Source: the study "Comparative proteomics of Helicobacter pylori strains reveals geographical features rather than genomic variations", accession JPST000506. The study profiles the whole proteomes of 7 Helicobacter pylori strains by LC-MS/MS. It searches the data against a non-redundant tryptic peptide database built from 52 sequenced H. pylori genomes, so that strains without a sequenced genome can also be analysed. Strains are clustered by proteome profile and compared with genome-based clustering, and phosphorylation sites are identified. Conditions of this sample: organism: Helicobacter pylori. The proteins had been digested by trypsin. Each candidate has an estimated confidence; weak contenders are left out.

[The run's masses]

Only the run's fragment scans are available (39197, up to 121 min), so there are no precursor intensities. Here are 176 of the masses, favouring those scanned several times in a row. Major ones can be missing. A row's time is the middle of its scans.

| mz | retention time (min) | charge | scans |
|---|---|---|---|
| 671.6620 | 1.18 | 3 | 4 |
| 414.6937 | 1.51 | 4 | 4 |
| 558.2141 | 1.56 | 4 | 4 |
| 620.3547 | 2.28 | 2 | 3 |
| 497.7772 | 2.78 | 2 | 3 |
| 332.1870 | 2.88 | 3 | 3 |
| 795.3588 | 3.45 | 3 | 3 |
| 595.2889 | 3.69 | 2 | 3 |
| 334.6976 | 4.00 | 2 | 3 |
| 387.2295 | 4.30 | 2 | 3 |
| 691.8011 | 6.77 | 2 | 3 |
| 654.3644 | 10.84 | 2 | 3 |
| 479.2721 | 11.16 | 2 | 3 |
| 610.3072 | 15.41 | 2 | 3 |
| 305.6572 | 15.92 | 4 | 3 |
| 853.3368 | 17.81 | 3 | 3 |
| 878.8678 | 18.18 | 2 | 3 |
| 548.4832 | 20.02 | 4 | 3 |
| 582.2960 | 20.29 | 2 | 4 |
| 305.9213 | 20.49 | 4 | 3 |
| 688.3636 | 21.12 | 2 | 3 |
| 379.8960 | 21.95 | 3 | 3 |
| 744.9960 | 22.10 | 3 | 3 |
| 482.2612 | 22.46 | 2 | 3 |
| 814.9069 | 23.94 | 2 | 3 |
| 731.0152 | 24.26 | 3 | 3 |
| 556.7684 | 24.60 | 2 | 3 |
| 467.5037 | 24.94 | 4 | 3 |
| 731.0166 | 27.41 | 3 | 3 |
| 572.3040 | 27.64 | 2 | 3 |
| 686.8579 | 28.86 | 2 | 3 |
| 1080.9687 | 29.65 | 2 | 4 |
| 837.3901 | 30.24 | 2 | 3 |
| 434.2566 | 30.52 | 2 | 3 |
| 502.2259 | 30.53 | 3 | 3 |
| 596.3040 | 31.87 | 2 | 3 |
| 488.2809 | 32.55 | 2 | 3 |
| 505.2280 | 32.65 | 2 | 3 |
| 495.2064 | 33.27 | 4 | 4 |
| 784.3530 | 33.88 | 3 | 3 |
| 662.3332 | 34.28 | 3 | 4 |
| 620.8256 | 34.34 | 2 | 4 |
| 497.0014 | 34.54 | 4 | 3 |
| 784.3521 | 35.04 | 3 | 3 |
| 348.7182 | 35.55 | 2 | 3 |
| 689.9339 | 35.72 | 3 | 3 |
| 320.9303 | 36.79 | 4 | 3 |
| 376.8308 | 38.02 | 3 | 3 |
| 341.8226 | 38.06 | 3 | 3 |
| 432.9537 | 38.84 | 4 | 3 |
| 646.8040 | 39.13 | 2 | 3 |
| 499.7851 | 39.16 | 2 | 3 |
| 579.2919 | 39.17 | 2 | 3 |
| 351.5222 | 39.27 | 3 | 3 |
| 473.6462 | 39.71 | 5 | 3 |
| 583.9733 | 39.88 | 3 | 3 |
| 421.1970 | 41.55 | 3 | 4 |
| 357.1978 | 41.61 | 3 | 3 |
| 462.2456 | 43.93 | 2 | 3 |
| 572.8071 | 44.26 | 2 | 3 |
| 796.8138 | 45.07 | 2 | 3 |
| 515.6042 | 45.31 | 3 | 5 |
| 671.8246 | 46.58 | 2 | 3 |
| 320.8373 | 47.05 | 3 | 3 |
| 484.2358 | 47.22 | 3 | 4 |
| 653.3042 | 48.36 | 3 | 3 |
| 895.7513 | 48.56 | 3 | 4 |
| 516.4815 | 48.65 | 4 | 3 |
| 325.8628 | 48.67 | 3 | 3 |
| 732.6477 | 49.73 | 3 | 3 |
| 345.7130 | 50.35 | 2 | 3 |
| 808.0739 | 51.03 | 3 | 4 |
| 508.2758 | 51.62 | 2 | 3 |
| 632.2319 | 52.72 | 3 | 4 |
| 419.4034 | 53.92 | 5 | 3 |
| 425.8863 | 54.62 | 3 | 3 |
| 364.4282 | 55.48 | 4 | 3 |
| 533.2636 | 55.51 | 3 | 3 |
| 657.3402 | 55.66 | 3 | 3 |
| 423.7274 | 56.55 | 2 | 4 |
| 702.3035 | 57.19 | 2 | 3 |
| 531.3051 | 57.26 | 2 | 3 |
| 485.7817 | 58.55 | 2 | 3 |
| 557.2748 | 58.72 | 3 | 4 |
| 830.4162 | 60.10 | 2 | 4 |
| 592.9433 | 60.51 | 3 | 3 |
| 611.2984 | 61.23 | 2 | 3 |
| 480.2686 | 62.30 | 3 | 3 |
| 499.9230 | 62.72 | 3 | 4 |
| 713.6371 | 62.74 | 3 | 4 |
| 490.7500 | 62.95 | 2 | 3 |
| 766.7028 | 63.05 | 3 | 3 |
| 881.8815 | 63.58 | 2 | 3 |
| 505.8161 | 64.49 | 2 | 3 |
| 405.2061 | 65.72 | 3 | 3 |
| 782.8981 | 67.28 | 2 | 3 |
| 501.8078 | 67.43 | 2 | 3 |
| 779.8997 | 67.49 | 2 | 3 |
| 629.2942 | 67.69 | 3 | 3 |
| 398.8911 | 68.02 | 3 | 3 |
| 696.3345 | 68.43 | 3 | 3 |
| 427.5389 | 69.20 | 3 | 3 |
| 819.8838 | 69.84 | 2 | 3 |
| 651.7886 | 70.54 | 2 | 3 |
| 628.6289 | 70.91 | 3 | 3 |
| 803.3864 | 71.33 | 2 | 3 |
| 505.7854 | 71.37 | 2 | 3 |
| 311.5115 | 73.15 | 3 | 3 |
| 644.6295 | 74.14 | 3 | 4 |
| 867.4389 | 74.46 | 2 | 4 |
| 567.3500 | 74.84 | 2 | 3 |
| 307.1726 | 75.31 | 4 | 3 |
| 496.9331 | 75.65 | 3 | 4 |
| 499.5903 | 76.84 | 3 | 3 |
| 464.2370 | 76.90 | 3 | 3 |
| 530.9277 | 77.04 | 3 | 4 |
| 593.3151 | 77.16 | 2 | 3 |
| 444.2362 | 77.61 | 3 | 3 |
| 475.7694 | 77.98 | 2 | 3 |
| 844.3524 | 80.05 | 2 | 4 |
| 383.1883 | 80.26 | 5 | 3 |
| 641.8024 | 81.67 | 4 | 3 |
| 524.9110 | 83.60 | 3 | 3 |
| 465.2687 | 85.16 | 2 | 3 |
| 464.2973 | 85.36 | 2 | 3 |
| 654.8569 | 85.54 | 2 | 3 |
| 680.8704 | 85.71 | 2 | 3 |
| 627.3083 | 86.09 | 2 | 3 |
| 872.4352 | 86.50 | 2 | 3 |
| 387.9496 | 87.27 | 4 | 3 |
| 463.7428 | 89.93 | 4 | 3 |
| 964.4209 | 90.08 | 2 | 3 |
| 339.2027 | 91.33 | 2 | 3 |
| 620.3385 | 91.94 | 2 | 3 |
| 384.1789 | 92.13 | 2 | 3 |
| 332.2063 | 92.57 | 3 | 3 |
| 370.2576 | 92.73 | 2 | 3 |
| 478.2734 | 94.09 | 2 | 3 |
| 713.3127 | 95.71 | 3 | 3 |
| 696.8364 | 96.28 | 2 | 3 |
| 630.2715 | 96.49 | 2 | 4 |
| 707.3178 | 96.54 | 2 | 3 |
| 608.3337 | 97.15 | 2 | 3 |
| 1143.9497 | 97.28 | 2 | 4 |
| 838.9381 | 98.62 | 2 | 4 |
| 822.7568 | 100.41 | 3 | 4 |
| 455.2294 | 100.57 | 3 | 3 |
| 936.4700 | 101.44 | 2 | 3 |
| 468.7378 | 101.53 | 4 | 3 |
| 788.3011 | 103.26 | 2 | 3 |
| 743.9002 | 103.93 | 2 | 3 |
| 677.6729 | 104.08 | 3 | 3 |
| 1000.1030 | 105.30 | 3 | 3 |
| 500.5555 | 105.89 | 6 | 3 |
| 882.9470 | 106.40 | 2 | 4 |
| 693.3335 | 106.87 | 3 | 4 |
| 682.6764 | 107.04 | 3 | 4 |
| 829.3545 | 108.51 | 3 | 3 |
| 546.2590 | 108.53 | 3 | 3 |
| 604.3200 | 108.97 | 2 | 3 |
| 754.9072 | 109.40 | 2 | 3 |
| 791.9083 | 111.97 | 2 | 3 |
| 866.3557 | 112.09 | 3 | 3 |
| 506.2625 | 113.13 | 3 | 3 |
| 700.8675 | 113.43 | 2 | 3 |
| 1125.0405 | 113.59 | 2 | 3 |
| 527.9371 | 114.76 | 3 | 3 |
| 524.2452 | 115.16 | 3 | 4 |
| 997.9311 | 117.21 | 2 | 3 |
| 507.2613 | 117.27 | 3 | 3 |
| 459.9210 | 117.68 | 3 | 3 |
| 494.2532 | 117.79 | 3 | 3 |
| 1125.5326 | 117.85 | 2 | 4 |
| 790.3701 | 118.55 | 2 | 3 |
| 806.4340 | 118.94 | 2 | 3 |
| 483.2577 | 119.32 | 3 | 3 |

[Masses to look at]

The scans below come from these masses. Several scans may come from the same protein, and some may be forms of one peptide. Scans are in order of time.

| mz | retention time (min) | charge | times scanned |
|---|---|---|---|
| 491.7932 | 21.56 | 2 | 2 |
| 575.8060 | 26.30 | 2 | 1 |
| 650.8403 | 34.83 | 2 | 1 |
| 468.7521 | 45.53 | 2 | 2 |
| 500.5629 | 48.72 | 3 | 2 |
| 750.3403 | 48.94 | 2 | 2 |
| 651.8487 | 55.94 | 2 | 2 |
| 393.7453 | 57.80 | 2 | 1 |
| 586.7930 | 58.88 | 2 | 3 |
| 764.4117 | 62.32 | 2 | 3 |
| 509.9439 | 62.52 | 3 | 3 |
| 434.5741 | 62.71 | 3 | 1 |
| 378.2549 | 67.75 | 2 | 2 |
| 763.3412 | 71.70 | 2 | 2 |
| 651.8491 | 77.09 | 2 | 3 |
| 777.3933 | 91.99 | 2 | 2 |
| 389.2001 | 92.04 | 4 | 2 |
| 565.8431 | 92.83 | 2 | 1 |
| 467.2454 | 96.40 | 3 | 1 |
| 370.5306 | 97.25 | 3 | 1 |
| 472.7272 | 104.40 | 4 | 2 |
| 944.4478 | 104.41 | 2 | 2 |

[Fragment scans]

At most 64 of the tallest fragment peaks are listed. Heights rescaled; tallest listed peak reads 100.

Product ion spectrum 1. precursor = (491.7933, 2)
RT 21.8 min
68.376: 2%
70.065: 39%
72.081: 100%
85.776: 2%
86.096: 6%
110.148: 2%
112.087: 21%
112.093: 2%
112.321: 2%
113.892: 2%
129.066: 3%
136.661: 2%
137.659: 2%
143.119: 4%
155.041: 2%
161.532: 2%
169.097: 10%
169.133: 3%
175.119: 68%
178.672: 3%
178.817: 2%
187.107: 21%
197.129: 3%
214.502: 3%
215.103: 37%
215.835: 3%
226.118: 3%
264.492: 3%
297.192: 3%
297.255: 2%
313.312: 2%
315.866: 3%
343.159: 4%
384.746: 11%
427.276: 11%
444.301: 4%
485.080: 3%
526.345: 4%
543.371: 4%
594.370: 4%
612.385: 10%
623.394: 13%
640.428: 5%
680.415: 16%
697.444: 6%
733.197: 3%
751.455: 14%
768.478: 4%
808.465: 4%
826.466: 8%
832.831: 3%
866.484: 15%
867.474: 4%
Peak annotations:
175.119 y1
444.301 y3
543.371 y4
640.428 y5
697.444 y6
768.478 y7
384.746 y7^2
215.103 b2
343.159 b4
808.465 b8
427.276 y3-NH3
526.345 y4-NH3
623.394 y5-NH3
680.415 y6-NH3
751.455 y7-NH3
866.484 y8-NH3
187.107 a2
129.066 internal-AG
169.133 internal-PV-CO
197.129 internal-PV
226.118 internal-AGP
70.065 immonium P
72.081 immonium V
86.096 immonium L/I
112.087 immonium R-NH3
Proposed sequence: VDAGPVLRR - almost certain
Source protein: Large ribosomal subunit protein uL22 (rplV, P56047)

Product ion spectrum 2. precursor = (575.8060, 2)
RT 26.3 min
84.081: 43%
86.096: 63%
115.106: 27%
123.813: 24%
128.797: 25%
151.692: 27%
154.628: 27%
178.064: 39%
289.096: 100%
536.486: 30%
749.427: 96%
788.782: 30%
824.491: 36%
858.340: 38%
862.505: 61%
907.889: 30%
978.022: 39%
Peak annotations:
749.427 y6
862.505 y7
289.096 b2
84.081 immonium K-NH3
86.096 immonium L/I
Proposed sequence: C[Carbamidomethyl]QIYSVRPK - about even
Source protein: Uncharacterized protein HP_0274 (HP_0274, P56132), if the peptide is right

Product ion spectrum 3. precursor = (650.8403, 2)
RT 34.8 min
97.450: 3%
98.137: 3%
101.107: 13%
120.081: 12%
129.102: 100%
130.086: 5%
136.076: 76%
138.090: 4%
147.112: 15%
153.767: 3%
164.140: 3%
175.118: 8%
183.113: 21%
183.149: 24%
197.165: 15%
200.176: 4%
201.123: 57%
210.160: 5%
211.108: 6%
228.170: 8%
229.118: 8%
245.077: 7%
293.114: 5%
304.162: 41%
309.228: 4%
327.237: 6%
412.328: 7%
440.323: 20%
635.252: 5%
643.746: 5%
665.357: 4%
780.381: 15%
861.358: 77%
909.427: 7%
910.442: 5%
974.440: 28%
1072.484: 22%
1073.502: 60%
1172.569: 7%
Peak annotations:
175.118 y1
304.162 y2
635.252 y5
861.358 y7
974.440 y8
1073.502 y9
1172.569 y10
228.170 b2
327.237 b3
440.323 b4
210.160 b2-H2O
309.228 b3-H2O
101.107 a1
200.176 a2
412.328 a4
Proposed sequence: KVVLPESEDER - almost certain
Source protein: Acetate kinase (ackA, A0A7K1P1C7)

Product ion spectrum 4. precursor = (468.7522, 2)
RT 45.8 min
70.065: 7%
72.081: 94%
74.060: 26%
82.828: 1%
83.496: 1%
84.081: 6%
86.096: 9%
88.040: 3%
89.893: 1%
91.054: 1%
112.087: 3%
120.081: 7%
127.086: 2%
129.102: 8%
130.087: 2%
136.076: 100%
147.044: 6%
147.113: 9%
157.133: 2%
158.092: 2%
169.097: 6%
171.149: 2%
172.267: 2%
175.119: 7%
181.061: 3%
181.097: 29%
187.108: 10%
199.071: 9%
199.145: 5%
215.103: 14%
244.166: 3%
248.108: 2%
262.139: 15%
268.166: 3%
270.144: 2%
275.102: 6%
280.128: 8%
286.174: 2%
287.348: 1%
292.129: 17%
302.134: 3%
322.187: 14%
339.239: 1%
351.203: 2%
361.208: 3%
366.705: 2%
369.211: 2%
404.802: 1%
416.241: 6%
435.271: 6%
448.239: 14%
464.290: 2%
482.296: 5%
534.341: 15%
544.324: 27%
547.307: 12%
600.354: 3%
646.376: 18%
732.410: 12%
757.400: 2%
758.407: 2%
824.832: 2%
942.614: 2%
Peak annotations: nothing assigned
Proposed sequence: not identified

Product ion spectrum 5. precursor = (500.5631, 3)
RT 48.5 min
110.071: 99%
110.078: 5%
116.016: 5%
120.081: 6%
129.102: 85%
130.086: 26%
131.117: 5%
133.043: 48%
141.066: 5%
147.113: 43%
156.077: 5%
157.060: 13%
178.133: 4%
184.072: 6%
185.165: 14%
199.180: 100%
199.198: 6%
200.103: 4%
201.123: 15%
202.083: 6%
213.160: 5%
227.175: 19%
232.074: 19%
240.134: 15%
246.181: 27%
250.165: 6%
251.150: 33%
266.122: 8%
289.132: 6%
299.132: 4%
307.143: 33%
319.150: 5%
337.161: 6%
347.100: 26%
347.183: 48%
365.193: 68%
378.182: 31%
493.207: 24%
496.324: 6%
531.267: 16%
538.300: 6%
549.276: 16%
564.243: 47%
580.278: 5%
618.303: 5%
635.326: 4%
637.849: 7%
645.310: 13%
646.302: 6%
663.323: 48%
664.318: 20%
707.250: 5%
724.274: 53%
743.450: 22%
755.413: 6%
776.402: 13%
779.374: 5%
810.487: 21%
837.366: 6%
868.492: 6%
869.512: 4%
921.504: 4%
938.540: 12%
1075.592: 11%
Peak annotations:
147.113 y1
307.143 y2
378.182 y3
493.207 y4
564.243 y5
724.274 y6
837.366 y7
251.150 b2
365.193 b3
549.276 b5
663.323 b6
776.402 b7
129.102 y1-H2O
130.086 y1-NH3
289.132 y2-H2O
707.250 y6-NH3
347.183 b3-H2O
531.267 b5-H2O
645.310 b6-H2O
646.302 b6-NH3
635.326 a6
184.072 internal-SN-H2O
202.083 internal-SN
232.074 internal-C[Carbamidomethyl]A
299.132 internal-NPS
347.100 internal-C[Carbamidomethyl]AD
110.071 immonium H
133.043 immonium C(cam)
Proposed sequence: HLNPSNIC[Carbamidomethyl]ADAC[Carbamidomethyl]K - almost certain
Source protein: Aminodeoxyfutalosine synthase (mqnE_1, A0AAD1G3H0)

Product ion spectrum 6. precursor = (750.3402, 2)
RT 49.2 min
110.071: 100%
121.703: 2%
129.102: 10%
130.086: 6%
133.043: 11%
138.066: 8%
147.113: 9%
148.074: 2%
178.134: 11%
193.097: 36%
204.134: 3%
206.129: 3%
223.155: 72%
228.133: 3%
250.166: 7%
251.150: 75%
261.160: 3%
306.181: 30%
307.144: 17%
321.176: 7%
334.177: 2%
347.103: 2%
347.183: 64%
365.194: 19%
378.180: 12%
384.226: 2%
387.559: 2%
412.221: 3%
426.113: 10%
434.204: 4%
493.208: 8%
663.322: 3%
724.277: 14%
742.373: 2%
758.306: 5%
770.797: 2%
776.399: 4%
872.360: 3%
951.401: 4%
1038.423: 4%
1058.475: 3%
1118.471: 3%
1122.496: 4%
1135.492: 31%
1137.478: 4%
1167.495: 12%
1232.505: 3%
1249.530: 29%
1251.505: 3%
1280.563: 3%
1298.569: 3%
Same neutral mass as scan 5, in a different charge state. Shared peaks include that scan's b3, b6, b7, y1, y2, y3, y4 and y6.
Peak annotations:
147.113 y1
307.144 y2
378.180 y3
493.208 y4
724.277 y6
951.401 y8
1038.423 y9
1135.492 y10
1249.530 y11
251.150 b2
365.194 b3
663.322 b6
776.399 b7
1122.496 b10
129.102 y1-H2O
130.086 y1-NH3
1118.471 y10-NH3
1232.505 y11-NH3
347.183 b3-H2O
223.155 a2
228.133 internal-LN
347.103 internal-C[Carbamidomethyl]AD
412.221 internal-LNPS
110.071 immonium H
133.043 immonium C(cam)
Proposed sequence: HLNPSNIC[Carbamidomethyl]ADAC[Carbamidomethyl]K - almost certain
Source protein: Aminodeoxyfutalosine synthase (mqnE_1, A0AAD1G3H0)

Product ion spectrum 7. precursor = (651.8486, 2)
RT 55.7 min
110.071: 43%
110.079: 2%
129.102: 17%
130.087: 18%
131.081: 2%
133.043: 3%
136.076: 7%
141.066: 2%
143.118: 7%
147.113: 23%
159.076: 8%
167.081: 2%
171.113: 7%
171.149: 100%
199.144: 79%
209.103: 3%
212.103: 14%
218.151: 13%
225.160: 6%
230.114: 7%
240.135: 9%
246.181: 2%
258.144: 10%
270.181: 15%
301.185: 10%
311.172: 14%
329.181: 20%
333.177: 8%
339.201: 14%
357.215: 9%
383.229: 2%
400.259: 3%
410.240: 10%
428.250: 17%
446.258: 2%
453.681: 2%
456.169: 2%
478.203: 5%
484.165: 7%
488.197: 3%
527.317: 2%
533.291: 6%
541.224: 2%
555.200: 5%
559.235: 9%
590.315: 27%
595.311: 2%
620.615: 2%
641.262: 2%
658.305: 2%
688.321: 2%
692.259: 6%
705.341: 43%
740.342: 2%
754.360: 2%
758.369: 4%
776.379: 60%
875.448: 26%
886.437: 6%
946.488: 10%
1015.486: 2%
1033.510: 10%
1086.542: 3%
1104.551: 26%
Peak annotations:
147.113 y1
218.151 y2
333.177 y3
446.258 y4
533.291 y5
590.315 y6
705.341 y7
776.379 y8
875.448 y9
946.488 y10
1033.510 y11
1104.551 y12
199.144 b2
270.181 b3
357.215 b4
428.250 b5
527.317 b6
129.102 y1-H2O
130.087 y1-NH3
688.321 y7-NH3
758.369 y8-H2O
1086.542 y12-H2O
339.201 b4-H2O
410.240 b5-H2O
171.149 a2
131.081 internal-AS-CO
141.066 internal-AS-H2O
143.118 internal-VA-CO
159.076 internal-AS
171.113 internal-VA
212.103 internal-ASA-H2O
230.114 internal-ASA
240.135 internal-VAS-H2O
258.144 internal-VAS
329.181 internal-VASA
Proposed sequence: VVASAVAN[Deamidated]GSLDAK - almost certain
Source protein: Large ribosomal subunit protein uL22 (rplV, P56047)

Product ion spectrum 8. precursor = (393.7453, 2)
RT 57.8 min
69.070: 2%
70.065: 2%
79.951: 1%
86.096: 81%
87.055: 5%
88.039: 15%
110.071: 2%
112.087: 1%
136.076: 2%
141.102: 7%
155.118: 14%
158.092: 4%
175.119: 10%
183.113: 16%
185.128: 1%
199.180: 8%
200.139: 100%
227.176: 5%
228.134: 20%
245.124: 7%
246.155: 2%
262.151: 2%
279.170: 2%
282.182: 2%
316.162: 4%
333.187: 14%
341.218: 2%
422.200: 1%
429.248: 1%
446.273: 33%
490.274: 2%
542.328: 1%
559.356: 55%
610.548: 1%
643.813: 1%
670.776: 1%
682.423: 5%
Peak annotations:
175.119 y1
262.151 y2
333.187 y3
446.273 y4
559.356 y5
228.134 b2
341.218 b3
158.092 y1-NH3
245.124 y2-NH3
316.162 y3-NH3
429.248 y4-NH3
542.328 y5-NH3
87.055 a1
200.139 a2
185.128 internal-LA
199.180 internal-II-CO
227.176 internal-II
86.096 immonium L/I
112.087 immonium R-NH3
Proposed sequence: NIILASR - almost certain
Source protein: Saccharopine dehydrogenase (B0X64_08450, A0A2A6UY84)

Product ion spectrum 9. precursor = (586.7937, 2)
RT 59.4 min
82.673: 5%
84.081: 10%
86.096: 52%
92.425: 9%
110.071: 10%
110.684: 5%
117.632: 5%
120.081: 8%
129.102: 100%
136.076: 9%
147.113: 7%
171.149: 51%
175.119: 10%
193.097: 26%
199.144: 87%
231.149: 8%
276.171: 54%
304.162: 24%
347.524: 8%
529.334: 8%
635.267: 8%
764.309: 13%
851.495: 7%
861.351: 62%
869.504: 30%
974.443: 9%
Against scan 3, this peptide measures about 128.09 Da lighter. The peaks in common include scan 3's y1, y2, y5, y7 and y8. Moved by the same mass: that scan's b3 to 199.144 (b2 here).
Peak annotations:
175.119 y1
304.162 y2
635.267 y5
764.309 y6
861.351 y7
974.443 y8
199.144 b2
171.149 a2
86.096 immonium L/I
Proposed sequence: VVLPESEDER - almost certain
Source protein: Acetate kinase (ackA, A0A7K1P1C7)

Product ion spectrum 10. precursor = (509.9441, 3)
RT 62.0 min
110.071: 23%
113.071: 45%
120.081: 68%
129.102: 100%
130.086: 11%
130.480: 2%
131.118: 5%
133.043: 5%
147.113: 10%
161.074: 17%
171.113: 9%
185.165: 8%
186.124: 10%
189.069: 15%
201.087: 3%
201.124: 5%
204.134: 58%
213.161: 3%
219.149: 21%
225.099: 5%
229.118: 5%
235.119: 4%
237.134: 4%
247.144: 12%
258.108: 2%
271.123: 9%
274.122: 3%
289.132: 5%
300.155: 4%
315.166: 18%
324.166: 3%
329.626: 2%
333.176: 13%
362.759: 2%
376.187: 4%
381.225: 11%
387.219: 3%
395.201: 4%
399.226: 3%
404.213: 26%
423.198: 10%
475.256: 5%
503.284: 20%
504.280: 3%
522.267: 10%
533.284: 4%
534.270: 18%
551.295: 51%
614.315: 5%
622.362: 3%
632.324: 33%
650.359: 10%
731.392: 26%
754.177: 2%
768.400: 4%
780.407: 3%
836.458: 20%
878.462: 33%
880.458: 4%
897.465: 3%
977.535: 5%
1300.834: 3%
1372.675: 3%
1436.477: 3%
Peak annotations:
147.113 y1
204.134 y2
333.176 y3
404.213 y4
503.284 y5
632.324 y6
731.392 y7
878.462 y8
977.535 y9
551.295 b5
650.359 b6
129.102 y1-H2O
130.086 y1-NH3
186.124 y2-H2O
315.166 y3-H2O
614.315 y6-H2O
533.284 b5-H2O
534.270 b5-NH3
780.407 b7-NH3
171.113 internal-VA
201.087 internal-AE
201.124 internal-VE-CO
219.149 internal-VF-CO
225.099 internal-SH
229.118 internal-VE
237.134 internal-HV
247.144 internal-VF
258.108 internal-AEG
300.155 internal-EVA
324.166 internal-SHV
376.187 internal-FVE
399.226 internal-VEVA
423.198 internal-PTSH
475.256 internal-VFVE
522.267 internal-PTSHV
110.071 immonium H
120.081 immonium F
Proposed sequence: KPTSHVFVEVAEGK - almost certain
Source protein: Large ribosomal subunit protein uL22 (rplV, P56047)

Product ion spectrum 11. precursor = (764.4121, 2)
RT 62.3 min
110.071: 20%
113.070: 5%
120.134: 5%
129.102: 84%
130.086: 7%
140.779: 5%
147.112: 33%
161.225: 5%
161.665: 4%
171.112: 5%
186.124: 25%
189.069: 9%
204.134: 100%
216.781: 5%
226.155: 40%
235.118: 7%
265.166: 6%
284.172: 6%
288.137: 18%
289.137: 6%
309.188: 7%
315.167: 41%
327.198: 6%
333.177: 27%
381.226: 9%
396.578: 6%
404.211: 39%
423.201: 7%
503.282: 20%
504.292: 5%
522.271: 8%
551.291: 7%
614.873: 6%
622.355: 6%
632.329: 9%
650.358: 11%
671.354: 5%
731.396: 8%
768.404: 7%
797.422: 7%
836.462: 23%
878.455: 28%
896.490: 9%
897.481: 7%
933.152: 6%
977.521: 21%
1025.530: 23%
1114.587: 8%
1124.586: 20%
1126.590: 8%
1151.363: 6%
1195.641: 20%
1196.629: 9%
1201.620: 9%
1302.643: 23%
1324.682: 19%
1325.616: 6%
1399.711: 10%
Same neutral mass as scan 10, in a different charge state and at about the same time. The peaks in common include that scan's y2, y3, y4, y5, y6, y7, y8 and y9.
Peak annotations:
147.112 y1
204.134 y2
333.177 y3
404.211 y4
503.282 y5
632.329 y6
731.396 y7
878.455 y8
977.521 y9
1114.587 y10
1201.620 y11
1302.643 y12
1399.711 y13
226.155 b2
327.198 b3
551.291 b5
650.358 b6
797.422 b7
896.490 b8
1025.530 b9
1124.586 b10
1195.641 b11
1324.682 b12
129.102 y1-H2O
130.086 y1-NH3
186.124 y2-H2O
315.167 y3-H2O
309.188 b3-H2O
171.112 internal-VA
110.071 immonium H
Proposed sequence: KPTSHVFVEVAEGK - almost certain
Source protein: Large ribosomal subunit protein uL22 (rplV, P56047)

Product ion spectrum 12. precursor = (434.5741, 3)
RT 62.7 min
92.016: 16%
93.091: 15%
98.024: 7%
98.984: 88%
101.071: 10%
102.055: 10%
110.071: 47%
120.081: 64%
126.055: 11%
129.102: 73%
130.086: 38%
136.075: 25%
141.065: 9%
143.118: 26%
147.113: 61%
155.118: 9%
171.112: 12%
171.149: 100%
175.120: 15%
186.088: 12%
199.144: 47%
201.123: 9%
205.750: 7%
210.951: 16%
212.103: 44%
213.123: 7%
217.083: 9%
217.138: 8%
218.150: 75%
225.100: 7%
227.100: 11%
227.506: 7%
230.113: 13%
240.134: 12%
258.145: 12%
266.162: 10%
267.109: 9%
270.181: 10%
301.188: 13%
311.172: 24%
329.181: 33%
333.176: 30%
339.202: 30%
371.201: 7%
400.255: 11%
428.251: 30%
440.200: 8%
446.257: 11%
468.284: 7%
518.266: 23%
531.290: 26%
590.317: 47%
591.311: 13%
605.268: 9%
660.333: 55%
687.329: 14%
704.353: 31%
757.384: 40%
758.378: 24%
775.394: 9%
Relative to scan 7, the neutral mass is about 0.98 Da lighter. The peaks in common include scan 7's b2, b3, b5, y1, y2, y3, y4 and y6. Shifted by that mass: that scan's y7 to 704.353, y8 to 775.394.
Peak annotations:
147.113 y1
218.150 y2
333.176 y3
446.257 y4
590.317 y6
704.353 y7
775.394 y8
199.144 b2
270.181 b3
428.251 b5
129.102 y1-H2O
130.086 y1-NH3
201.123 y2-NH3
258.145 y5-H2O^2
687.329 y7-NH3
757.384 y8-H2O
339.202 b4-H2O
171.149 a2
400.255 a5
143.118 internal-VA-CO
171.112 internal-VA
186.088 internal-AN
212.103 internal-ASA-H2O
230.113 internal-ASA
329.181 internal-VASA
Proposed sequence: VVASAVANGSLDAK - almost certain
Source protein: Large ribosomal subunit protein uL22 (rplV, P56047)

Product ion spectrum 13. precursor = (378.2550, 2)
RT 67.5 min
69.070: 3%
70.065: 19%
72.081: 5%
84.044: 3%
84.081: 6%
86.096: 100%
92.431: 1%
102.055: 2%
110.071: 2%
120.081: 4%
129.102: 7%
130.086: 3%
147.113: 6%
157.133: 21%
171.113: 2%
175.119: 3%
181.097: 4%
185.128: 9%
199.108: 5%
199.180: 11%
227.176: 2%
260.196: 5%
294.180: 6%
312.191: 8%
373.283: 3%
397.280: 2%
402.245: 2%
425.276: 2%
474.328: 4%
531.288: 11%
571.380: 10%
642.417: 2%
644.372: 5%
Peak annotations:
147.113 y1
260.196 y2
373.283 y3
474.328 y4
571.380 y5
642.417 y6
185.128 b2
129.102 y1-H2O
130.086 y1-NH3
157.133 a2
171.113 internal-PT-CO
181.097 internal-PT-H2O
199.108 internal-PT
199.180 internal-IL-CO
227.176 internal-IL
294.180 internal-PTI-H2O
312.191 internal-PTI
425.276 internal-PTIL
70.065 immonium P
84.081 immonium K-NH3
86.096 immonium L/I
Proposed sequence: IAPTILK - almost certain
Source protein: NADH-quinone oxidoreductase (HPKE_14230, A0A7G1HP99)

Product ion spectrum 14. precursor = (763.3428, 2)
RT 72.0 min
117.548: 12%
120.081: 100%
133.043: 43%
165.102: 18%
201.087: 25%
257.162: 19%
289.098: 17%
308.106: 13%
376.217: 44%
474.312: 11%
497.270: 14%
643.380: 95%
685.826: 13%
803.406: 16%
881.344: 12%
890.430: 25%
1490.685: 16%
Peak annotations:
376.217 y3
643.380 y6
803.406 y7
890.430 y8
201.087 b2
257.162 y2-H2O
289.098 internal-C[Carbamidomethyl]Q
308.106 internal-FC[Carbamidomethyl]
497.270 internal-PGITQ
120.081 immonium F
133.043 immonium C(cam)
Proposed sequence: EAFC[Carbamidomethyl]QSC[Carbamidomethyl]PGITQK - highly likely
Source protein: Uncharacterized protein HP_0274 (HP_0274, P56132) (or a close relative)

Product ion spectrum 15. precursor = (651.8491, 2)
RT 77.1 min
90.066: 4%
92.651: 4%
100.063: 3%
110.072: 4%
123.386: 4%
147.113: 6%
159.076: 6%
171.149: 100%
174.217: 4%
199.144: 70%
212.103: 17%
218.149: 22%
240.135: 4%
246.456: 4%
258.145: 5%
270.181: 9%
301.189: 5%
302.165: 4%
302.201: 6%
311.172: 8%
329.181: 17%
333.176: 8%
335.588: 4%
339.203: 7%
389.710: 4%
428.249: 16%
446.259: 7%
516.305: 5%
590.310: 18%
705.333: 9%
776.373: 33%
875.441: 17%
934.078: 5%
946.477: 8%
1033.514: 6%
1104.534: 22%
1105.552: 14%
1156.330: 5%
The same precursor as scan 7, but 21 min later. Shared peaks include that scan's y4, y6, y7, y8, y9, y10, y11 and y12.
Peak annotations:
147.113 y1
218.149 y2
333.176 y3
446.259 y4
590.310 y6
705.333 y7
776.373 y8
875.441 y9
946.477 y10
1033.514 y11
1104.534 y12
199.144 b2
270.181 b3
428.249 b5
339.203 b4-H2O
171.149 a2
159.076 internal-AS
240.135 internal-VAS-H2O
258.145 internal-VAS
329.181 internal-VASA
Proposed sequence: VVASAVAN[Deamidated]GSLDAK - almost certain
Source protein: Large ribosomal subunit protein uL22 (rplV, P56047)

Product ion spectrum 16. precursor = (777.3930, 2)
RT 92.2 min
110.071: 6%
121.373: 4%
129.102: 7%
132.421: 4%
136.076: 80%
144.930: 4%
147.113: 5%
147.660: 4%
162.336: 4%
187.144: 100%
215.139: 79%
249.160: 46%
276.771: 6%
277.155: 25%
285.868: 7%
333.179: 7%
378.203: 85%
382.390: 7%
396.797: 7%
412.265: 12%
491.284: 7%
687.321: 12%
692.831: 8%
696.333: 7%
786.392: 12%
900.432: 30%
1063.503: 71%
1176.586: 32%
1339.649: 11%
Peak annotations:
147.113 y1
412.265 y3
687.321 y5
786.392 y6
900.432 y7
1063.503 y8
1176.586 y9
1339.649 y10
215.139 b2
378.203 b3
491.284 b4
129.102 y1-H2O
187.144 a2
249.160 internal-LY-CO
277.155 internal-LY
110.071 immonium H
136.076 immonium Y
Proposed sequence: TLYIYNVC[Carbamidomethyl]DHKK - almost certain
Source protein: Saccharopine dehydrogenase (B0X64_08450, A0A2A6UY84)

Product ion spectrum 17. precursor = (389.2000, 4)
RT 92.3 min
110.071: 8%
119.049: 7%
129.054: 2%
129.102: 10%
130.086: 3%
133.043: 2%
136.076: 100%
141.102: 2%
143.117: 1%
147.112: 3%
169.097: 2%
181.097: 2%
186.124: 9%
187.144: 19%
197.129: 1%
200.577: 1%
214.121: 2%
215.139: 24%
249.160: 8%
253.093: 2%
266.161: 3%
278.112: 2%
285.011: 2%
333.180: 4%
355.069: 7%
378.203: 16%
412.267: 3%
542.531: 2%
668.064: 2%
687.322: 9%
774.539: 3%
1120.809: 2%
The same neutral mass as scan 16, in a different charge state and at about the same time. The peaks in common include scan 16's b2, b3, y1, y3 and y5.
Peak annotations:
147.112 y1
412.267 y3
687.322 y5
215.139 b2
378.203 b3
129.102 y1-H2O
130.086 y1-NH3
197.129 b2-H2O
187.144 a2
186.124 internal-NV-CO
214.121 internal-NV
253.093 internal-DH
266.161 internal-HK
278.112 internal-YN
110.071 immonium H
133.043 immonium C(cam)
136.076 immonium Y
Proposed sequence: TLYIYNVC[Carbamidomethyl]DHKK - highly likely
Source protein: Saccharopine dehydrogenase (B0X64_08450, A0A2A6UY84)

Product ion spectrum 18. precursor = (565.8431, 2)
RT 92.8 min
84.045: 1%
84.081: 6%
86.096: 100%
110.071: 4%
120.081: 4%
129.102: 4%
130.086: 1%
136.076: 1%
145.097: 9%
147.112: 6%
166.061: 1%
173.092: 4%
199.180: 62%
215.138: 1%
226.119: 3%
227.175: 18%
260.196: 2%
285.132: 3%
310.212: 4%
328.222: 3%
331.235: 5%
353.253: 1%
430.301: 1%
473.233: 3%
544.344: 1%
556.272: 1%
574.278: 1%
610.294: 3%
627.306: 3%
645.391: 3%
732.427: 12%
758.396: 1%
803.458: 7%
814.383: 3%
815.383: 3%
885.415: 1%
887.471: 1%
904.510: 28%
Peak annotations:
147.112 y1
260.196 y2
331.235 y3
430.301 y4
544.344 y5
645.391 y6
732.427 y7
803.458 y8
904.510 y9
227.175 b2
328.222 b3
129.102 y1-H2O
130.086 y1-NH3
310.212 b3-H2O
199.180 a2
145.097 internal-TA-CO
173.092 internal-TA
215.138 internal-IT
84.081 immonium K-NH3
86.096 immonium L/I
Proposed sequence: LITASTNVAIK - almost certain
Source protein: Vacuolating cytotoxin autotransporter (vacA, A0A286P1E1)

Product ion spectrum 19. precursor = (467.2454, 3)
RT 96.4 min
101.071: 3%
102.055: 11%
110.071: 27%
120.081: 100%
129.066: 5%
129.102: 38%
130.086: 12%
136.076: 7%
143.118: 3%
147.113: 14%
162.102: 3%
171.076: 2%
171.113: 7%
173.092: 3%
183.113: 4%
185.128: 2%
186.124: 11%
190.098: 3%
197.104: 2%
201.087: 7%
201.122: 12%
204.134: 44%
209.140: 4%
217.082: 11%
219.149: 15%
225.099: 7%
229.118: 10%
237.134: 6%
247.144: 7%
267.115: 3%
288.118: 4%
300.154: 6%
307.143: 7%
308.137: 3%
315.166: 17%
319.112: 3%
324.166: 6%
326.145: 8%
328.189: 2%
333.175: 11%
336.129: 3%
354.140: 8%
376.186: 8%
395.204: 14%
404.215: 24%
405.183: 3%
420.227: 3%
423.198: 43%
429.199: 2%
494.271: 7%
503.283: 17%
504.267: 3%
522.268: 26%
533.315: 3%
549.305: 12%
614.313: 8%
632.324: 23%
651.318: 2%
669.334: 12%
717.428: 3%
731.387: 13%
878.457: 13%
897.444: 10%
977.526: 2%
Compared with scan 11, this peptide measures about 128.10 Da lighter. Recurring here: scan 11's y2, y3, y4, y5, y6, y7, y8 and y9. Shifted by that mass: that scan's b5 to 423.198 (b4 here), b6 to 522.268 (b5 here), b7 to 669.334 (b6 here), b9 to 897.444 (b8 here).
Peak annotations:
147.113 y1
204.134 y2
333.175 y3
404.215 y4
503.283 y5
632.324 y6
731.387 y7
878.457 y8
977.526 y9
423.198 b4
522.268 b5
669.334 b6
897.444 b8
129.102 y1-H2O
130.086 y1-NH3
186.124 y2-H2O
315.166 y3-H2O
614.313 y6-H2O
405.183 b4-H2O
651.318 b6-H2O
171.113 a2
395.204 a4
494.271 a5
173.092 internal-AE-CO
197.104 internal-SH-CO
201.087 internal-AE
201.122 internal-VE-CO
209.140 internal-HV-CO
219.149 internal-VF-CO
225.099 internal-SH
229.118 internal-VE
237.134 internal-HV
247.144 internal-VF
300.154 internal-EVA
308.137 internal-TSH-H2O
324.166 internal-SHV
326.145 internal-TSH
328.189 internal-VEV
376.186 internal-FVE
429.199 internal-EVAE
102.055 immonium E
110.071 immonium H
120.081 immonium F
Proposed sequence: PTSHVFVEVAEGK - almost certain
Source protein: Large ribosomal subunit protein uL22 (rplV, P56047)

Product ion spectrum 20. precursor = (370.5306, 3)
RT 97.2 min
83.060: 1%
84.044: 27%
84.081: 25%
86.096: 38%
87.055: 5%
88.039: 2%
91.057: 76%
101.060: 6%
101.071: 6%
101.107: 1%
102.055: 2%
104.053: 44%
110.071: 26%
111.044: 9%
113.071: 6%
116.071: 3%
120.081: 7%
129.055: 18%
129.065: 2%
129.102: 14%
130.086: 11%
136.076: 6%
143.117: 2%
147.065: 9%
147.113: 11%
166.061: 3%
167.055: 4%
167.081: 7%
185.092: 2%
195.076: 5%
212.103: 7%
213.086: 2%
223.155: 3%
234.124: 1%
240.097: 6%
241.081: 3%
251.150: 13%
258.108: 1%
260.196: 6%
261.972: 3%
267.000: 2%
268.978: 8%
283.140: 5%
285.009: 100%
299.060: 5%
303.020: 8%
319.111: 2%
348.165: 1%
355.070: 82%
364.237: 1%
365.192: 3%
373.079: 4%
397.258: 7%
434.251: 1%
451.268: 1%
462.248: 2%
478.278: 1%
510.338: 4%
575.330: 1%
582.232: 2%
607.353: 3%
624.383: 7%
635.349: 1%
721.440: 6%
Peak annotations:
147.113 y1
260.196 y2
397.258 y3
510.338 y4
624.383 y5
721.440 y6
258.108 b2
129.102 y1-H2O
130.086 y1-NH3
607.353 y5-NH3
240.097 b2-H2O
241.081 b2-NH3
582.232 b5-H2O
101.071 a1
364.237 internal-LHL
365.192 internal-NLH
462.248 internal-PNLH
478.278 internal-NLHL
575.330 internal-PNLHL
84.044 immonium E-H2O
84.081 immonium K-NH3
86.096 immonium L/I
87.055 immonium N
101.107 immonium K
102.055 immonium E
104.053 immonium M
110.071 immonium H
Proposed sequence: QEMPNLHLK - almost certain
Source protein: Aminodeoxyfutalosine synthase (mqnE_1, A0AAD1G3H0)

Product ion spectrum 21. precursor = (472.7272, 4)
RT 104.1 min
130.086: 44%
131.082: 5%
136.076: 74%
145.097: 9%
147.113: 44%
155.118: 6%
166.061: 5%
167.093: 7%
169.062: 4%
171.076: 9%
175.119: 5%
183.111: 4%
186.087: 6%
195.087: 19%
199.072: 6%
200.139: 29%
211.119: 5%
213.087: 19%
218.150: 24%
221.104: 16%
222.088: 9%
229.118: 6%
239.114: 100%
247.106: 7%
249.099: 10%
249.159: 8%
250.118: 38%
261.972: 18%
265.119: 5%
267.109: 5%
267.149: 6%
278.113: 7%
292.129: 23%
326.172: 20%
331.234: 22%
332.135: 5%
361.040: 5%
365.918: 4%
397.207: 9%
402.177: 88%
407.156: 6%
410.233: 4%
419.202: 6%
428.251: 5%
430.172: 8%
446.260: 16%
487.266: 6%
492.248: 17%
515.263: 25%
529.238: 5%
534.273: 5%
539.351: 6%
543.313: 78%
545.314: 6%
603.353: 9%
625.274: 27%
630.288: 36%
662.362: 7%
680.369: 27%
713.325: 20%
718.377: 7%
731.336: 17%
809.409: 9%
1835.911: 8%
Peak annotations:
147.113 y1
218.150 y2
331.234 y3
446.260 y4
543.313 y5
680.369 y6
809.409 y7
239.114 b2
402.177 b3
515.263 b4
630.288 b5
731.336 b6
130.086 y1-NH3
200.139 y2-H2O
428.251 y4-H2O
662.362 y6-H2O
221.104 b2-H2O
713.325 b6-H2O
211.119 a2
487.266 a4
186.087 internal-AN
213.087 internal-PD
229.118 internal-ID
249.099 internal-EH-H2O
250.118 internal-NY-CO
267.109 internal-EH
278.113 internal-NY
326.172 internal-PDL
397.207 internal-PDLA
407.156 internal-NYE
430.172 internal-YEH
529.238 internal-HYID
136.076 immonium Y
Proposed sequence: THYIDTANYEHPDLAK - almost certain
Source protein: Saccharopine dehydrogenase (B0X64_08450, A0A2A6UY84)

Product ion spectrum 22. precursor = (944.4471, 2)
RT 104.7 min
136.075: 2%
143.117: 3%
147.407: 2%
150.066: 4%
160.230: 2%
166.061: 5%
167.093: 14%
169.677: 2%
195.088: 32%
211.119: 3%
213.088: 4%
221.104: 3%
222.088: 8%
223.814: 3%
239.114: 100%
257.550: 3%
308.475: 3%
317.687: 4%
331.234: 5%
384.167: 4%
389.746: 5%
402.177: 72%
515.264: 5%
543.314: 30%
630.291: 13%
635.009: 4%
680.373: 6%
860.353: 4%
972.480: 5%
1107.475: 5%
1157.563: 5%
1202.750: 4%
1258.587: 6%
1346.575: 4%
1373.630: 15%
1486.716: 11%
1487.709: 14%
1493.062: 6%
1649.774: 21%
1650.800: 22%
The same neutral mass as scan 21, in a different charge state. The peaks in common include scan 21's b2, b3, b4, b5, y3, y5 and y6.
Peak annotations:
331.234 y3
543.314 y5
680.373 y6
972.480 y8
1157.563 y10
1373.630 y12
1486.716 y13
1649.774 y14
239.114 b2
402.177 b3
515.264 b4
630.291 b5
221.104 b2-H2O
384.167 b3-H2O
211.119 a2
213.088 internal-PD
136.075 immonium Y
1487.709 y13 iso1
Proposed sequence: THYIDTANYEHPDLAK - almost certain
Source protein: Saccharopine dehydrogenase (B0X64_08450, A0A2A6UY84)

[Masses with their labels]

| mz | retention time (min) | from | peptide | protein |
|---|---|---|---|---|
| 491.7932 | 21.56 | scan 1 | VDAGPVLRR | rplV |
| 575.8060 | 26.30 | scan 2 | C[Carbamidomethyl]QIYSVRPK (only a guess) | HP_0274, if the peptide is right |
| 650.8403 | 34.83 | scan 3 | KVVLPESEDER | ackA |
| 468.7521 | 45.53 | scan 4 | no label | - |
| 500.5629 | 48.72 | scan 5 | HLNPSNIC[Carbamidomethyl]ADAC[Carbamidomethyl]K | Aminodeoxyfutalosine synthase (A0AAD1G3H0) |
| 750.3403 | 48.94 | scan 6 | HLNPSNIC[Carbamidomethyl]ADAC[Carbamidomethyl]K | Aminodeoxyfutalosine synthase (A0AAD1G3H0) |
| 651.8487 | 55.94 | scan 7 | VVASAVAN[Deamidated]GSLDAK | rplV |
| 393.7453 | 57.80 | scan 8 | NIILASR | Saccharopine dehydrogenase (A0A2A6UY84) |
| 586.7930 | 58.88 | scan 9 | VVLPESEDER | ackA |
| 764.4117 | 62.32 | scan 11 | KPTSHVFVEVAEGK | rplV |
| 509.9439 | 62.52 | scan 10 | KPTSHVFVEVAEGK | rplV |
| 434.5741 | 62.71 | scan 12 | VVASAVANGSLDAK | rplV |
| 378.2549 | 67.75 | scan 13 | IAPTILK | NADH-quinone oxidoreductase (A0A7G1HP99) |
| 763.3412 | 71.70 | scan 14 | EAFC[Carbamidomethyl]QSC[Carbamidomethyl]PGITQK | HP_0274 (or a close relative) |
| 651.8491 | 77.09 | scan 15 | VVASAVAN[Deamidated]GSLDAK | rplV |
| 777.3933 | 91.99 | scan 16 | TLYIYNVC[Carbamidomethyl]DHKK | Saccharopine dehydrogenase (A0A2A6UY84) |
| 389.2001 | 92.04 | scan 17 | TLYIYNVC[Carbamidomethyl]DHKK | Saccharopine dehydrogenase (A0A2A6UY84) |
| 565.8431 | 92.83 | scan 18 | LITASTNVAIK | vacA |
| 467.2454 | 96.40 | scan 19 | PTSHVFVEVAEGK | rplV |
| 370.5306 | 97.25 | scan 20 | QEMPNLHLK | Aminodeoxyfutalosine synthase (A0AAD1G3H0) |
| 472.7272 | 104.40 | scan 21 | THYIDTANYEHPDLAK | Saccharopine dehydrogenase (A0A2A6UY84) |
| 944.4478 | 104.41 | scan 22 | THYIDTANYEHPDLAK | Saccharopine dehydrogenase (A0A2A6UY84) |

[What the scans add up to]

- Scans 1, 7, 10, 11, 12, 15 and 19: 4 peptides of Large ribosomal subunit protein uL22 (rplV, P56047). These scans cover residues 49-62, 71-79 and 93-106 of its 122 residues.
- Scans 3 and 9: 2 peptides of Acetate kinase (ackA, A0A7K1P1C7). These scans cover residues 54-64 of its 514 residues.
- Scans 5, 6 and 20: 2 peptides of Aminodeoxyfutalosine synthase (mqnE_1, A0AAD1G3H0). These scans cover residues 66-78 and 138-146 of its 374 residues.
- Scans 8, 16, 17, 21 and 22: 3 peptides of Saccharopine dehydrogenase (B0X64_08450, A0A2A6UY84). These scans cover residues 29-35, 101-116 and 322-333 of its 399 residues.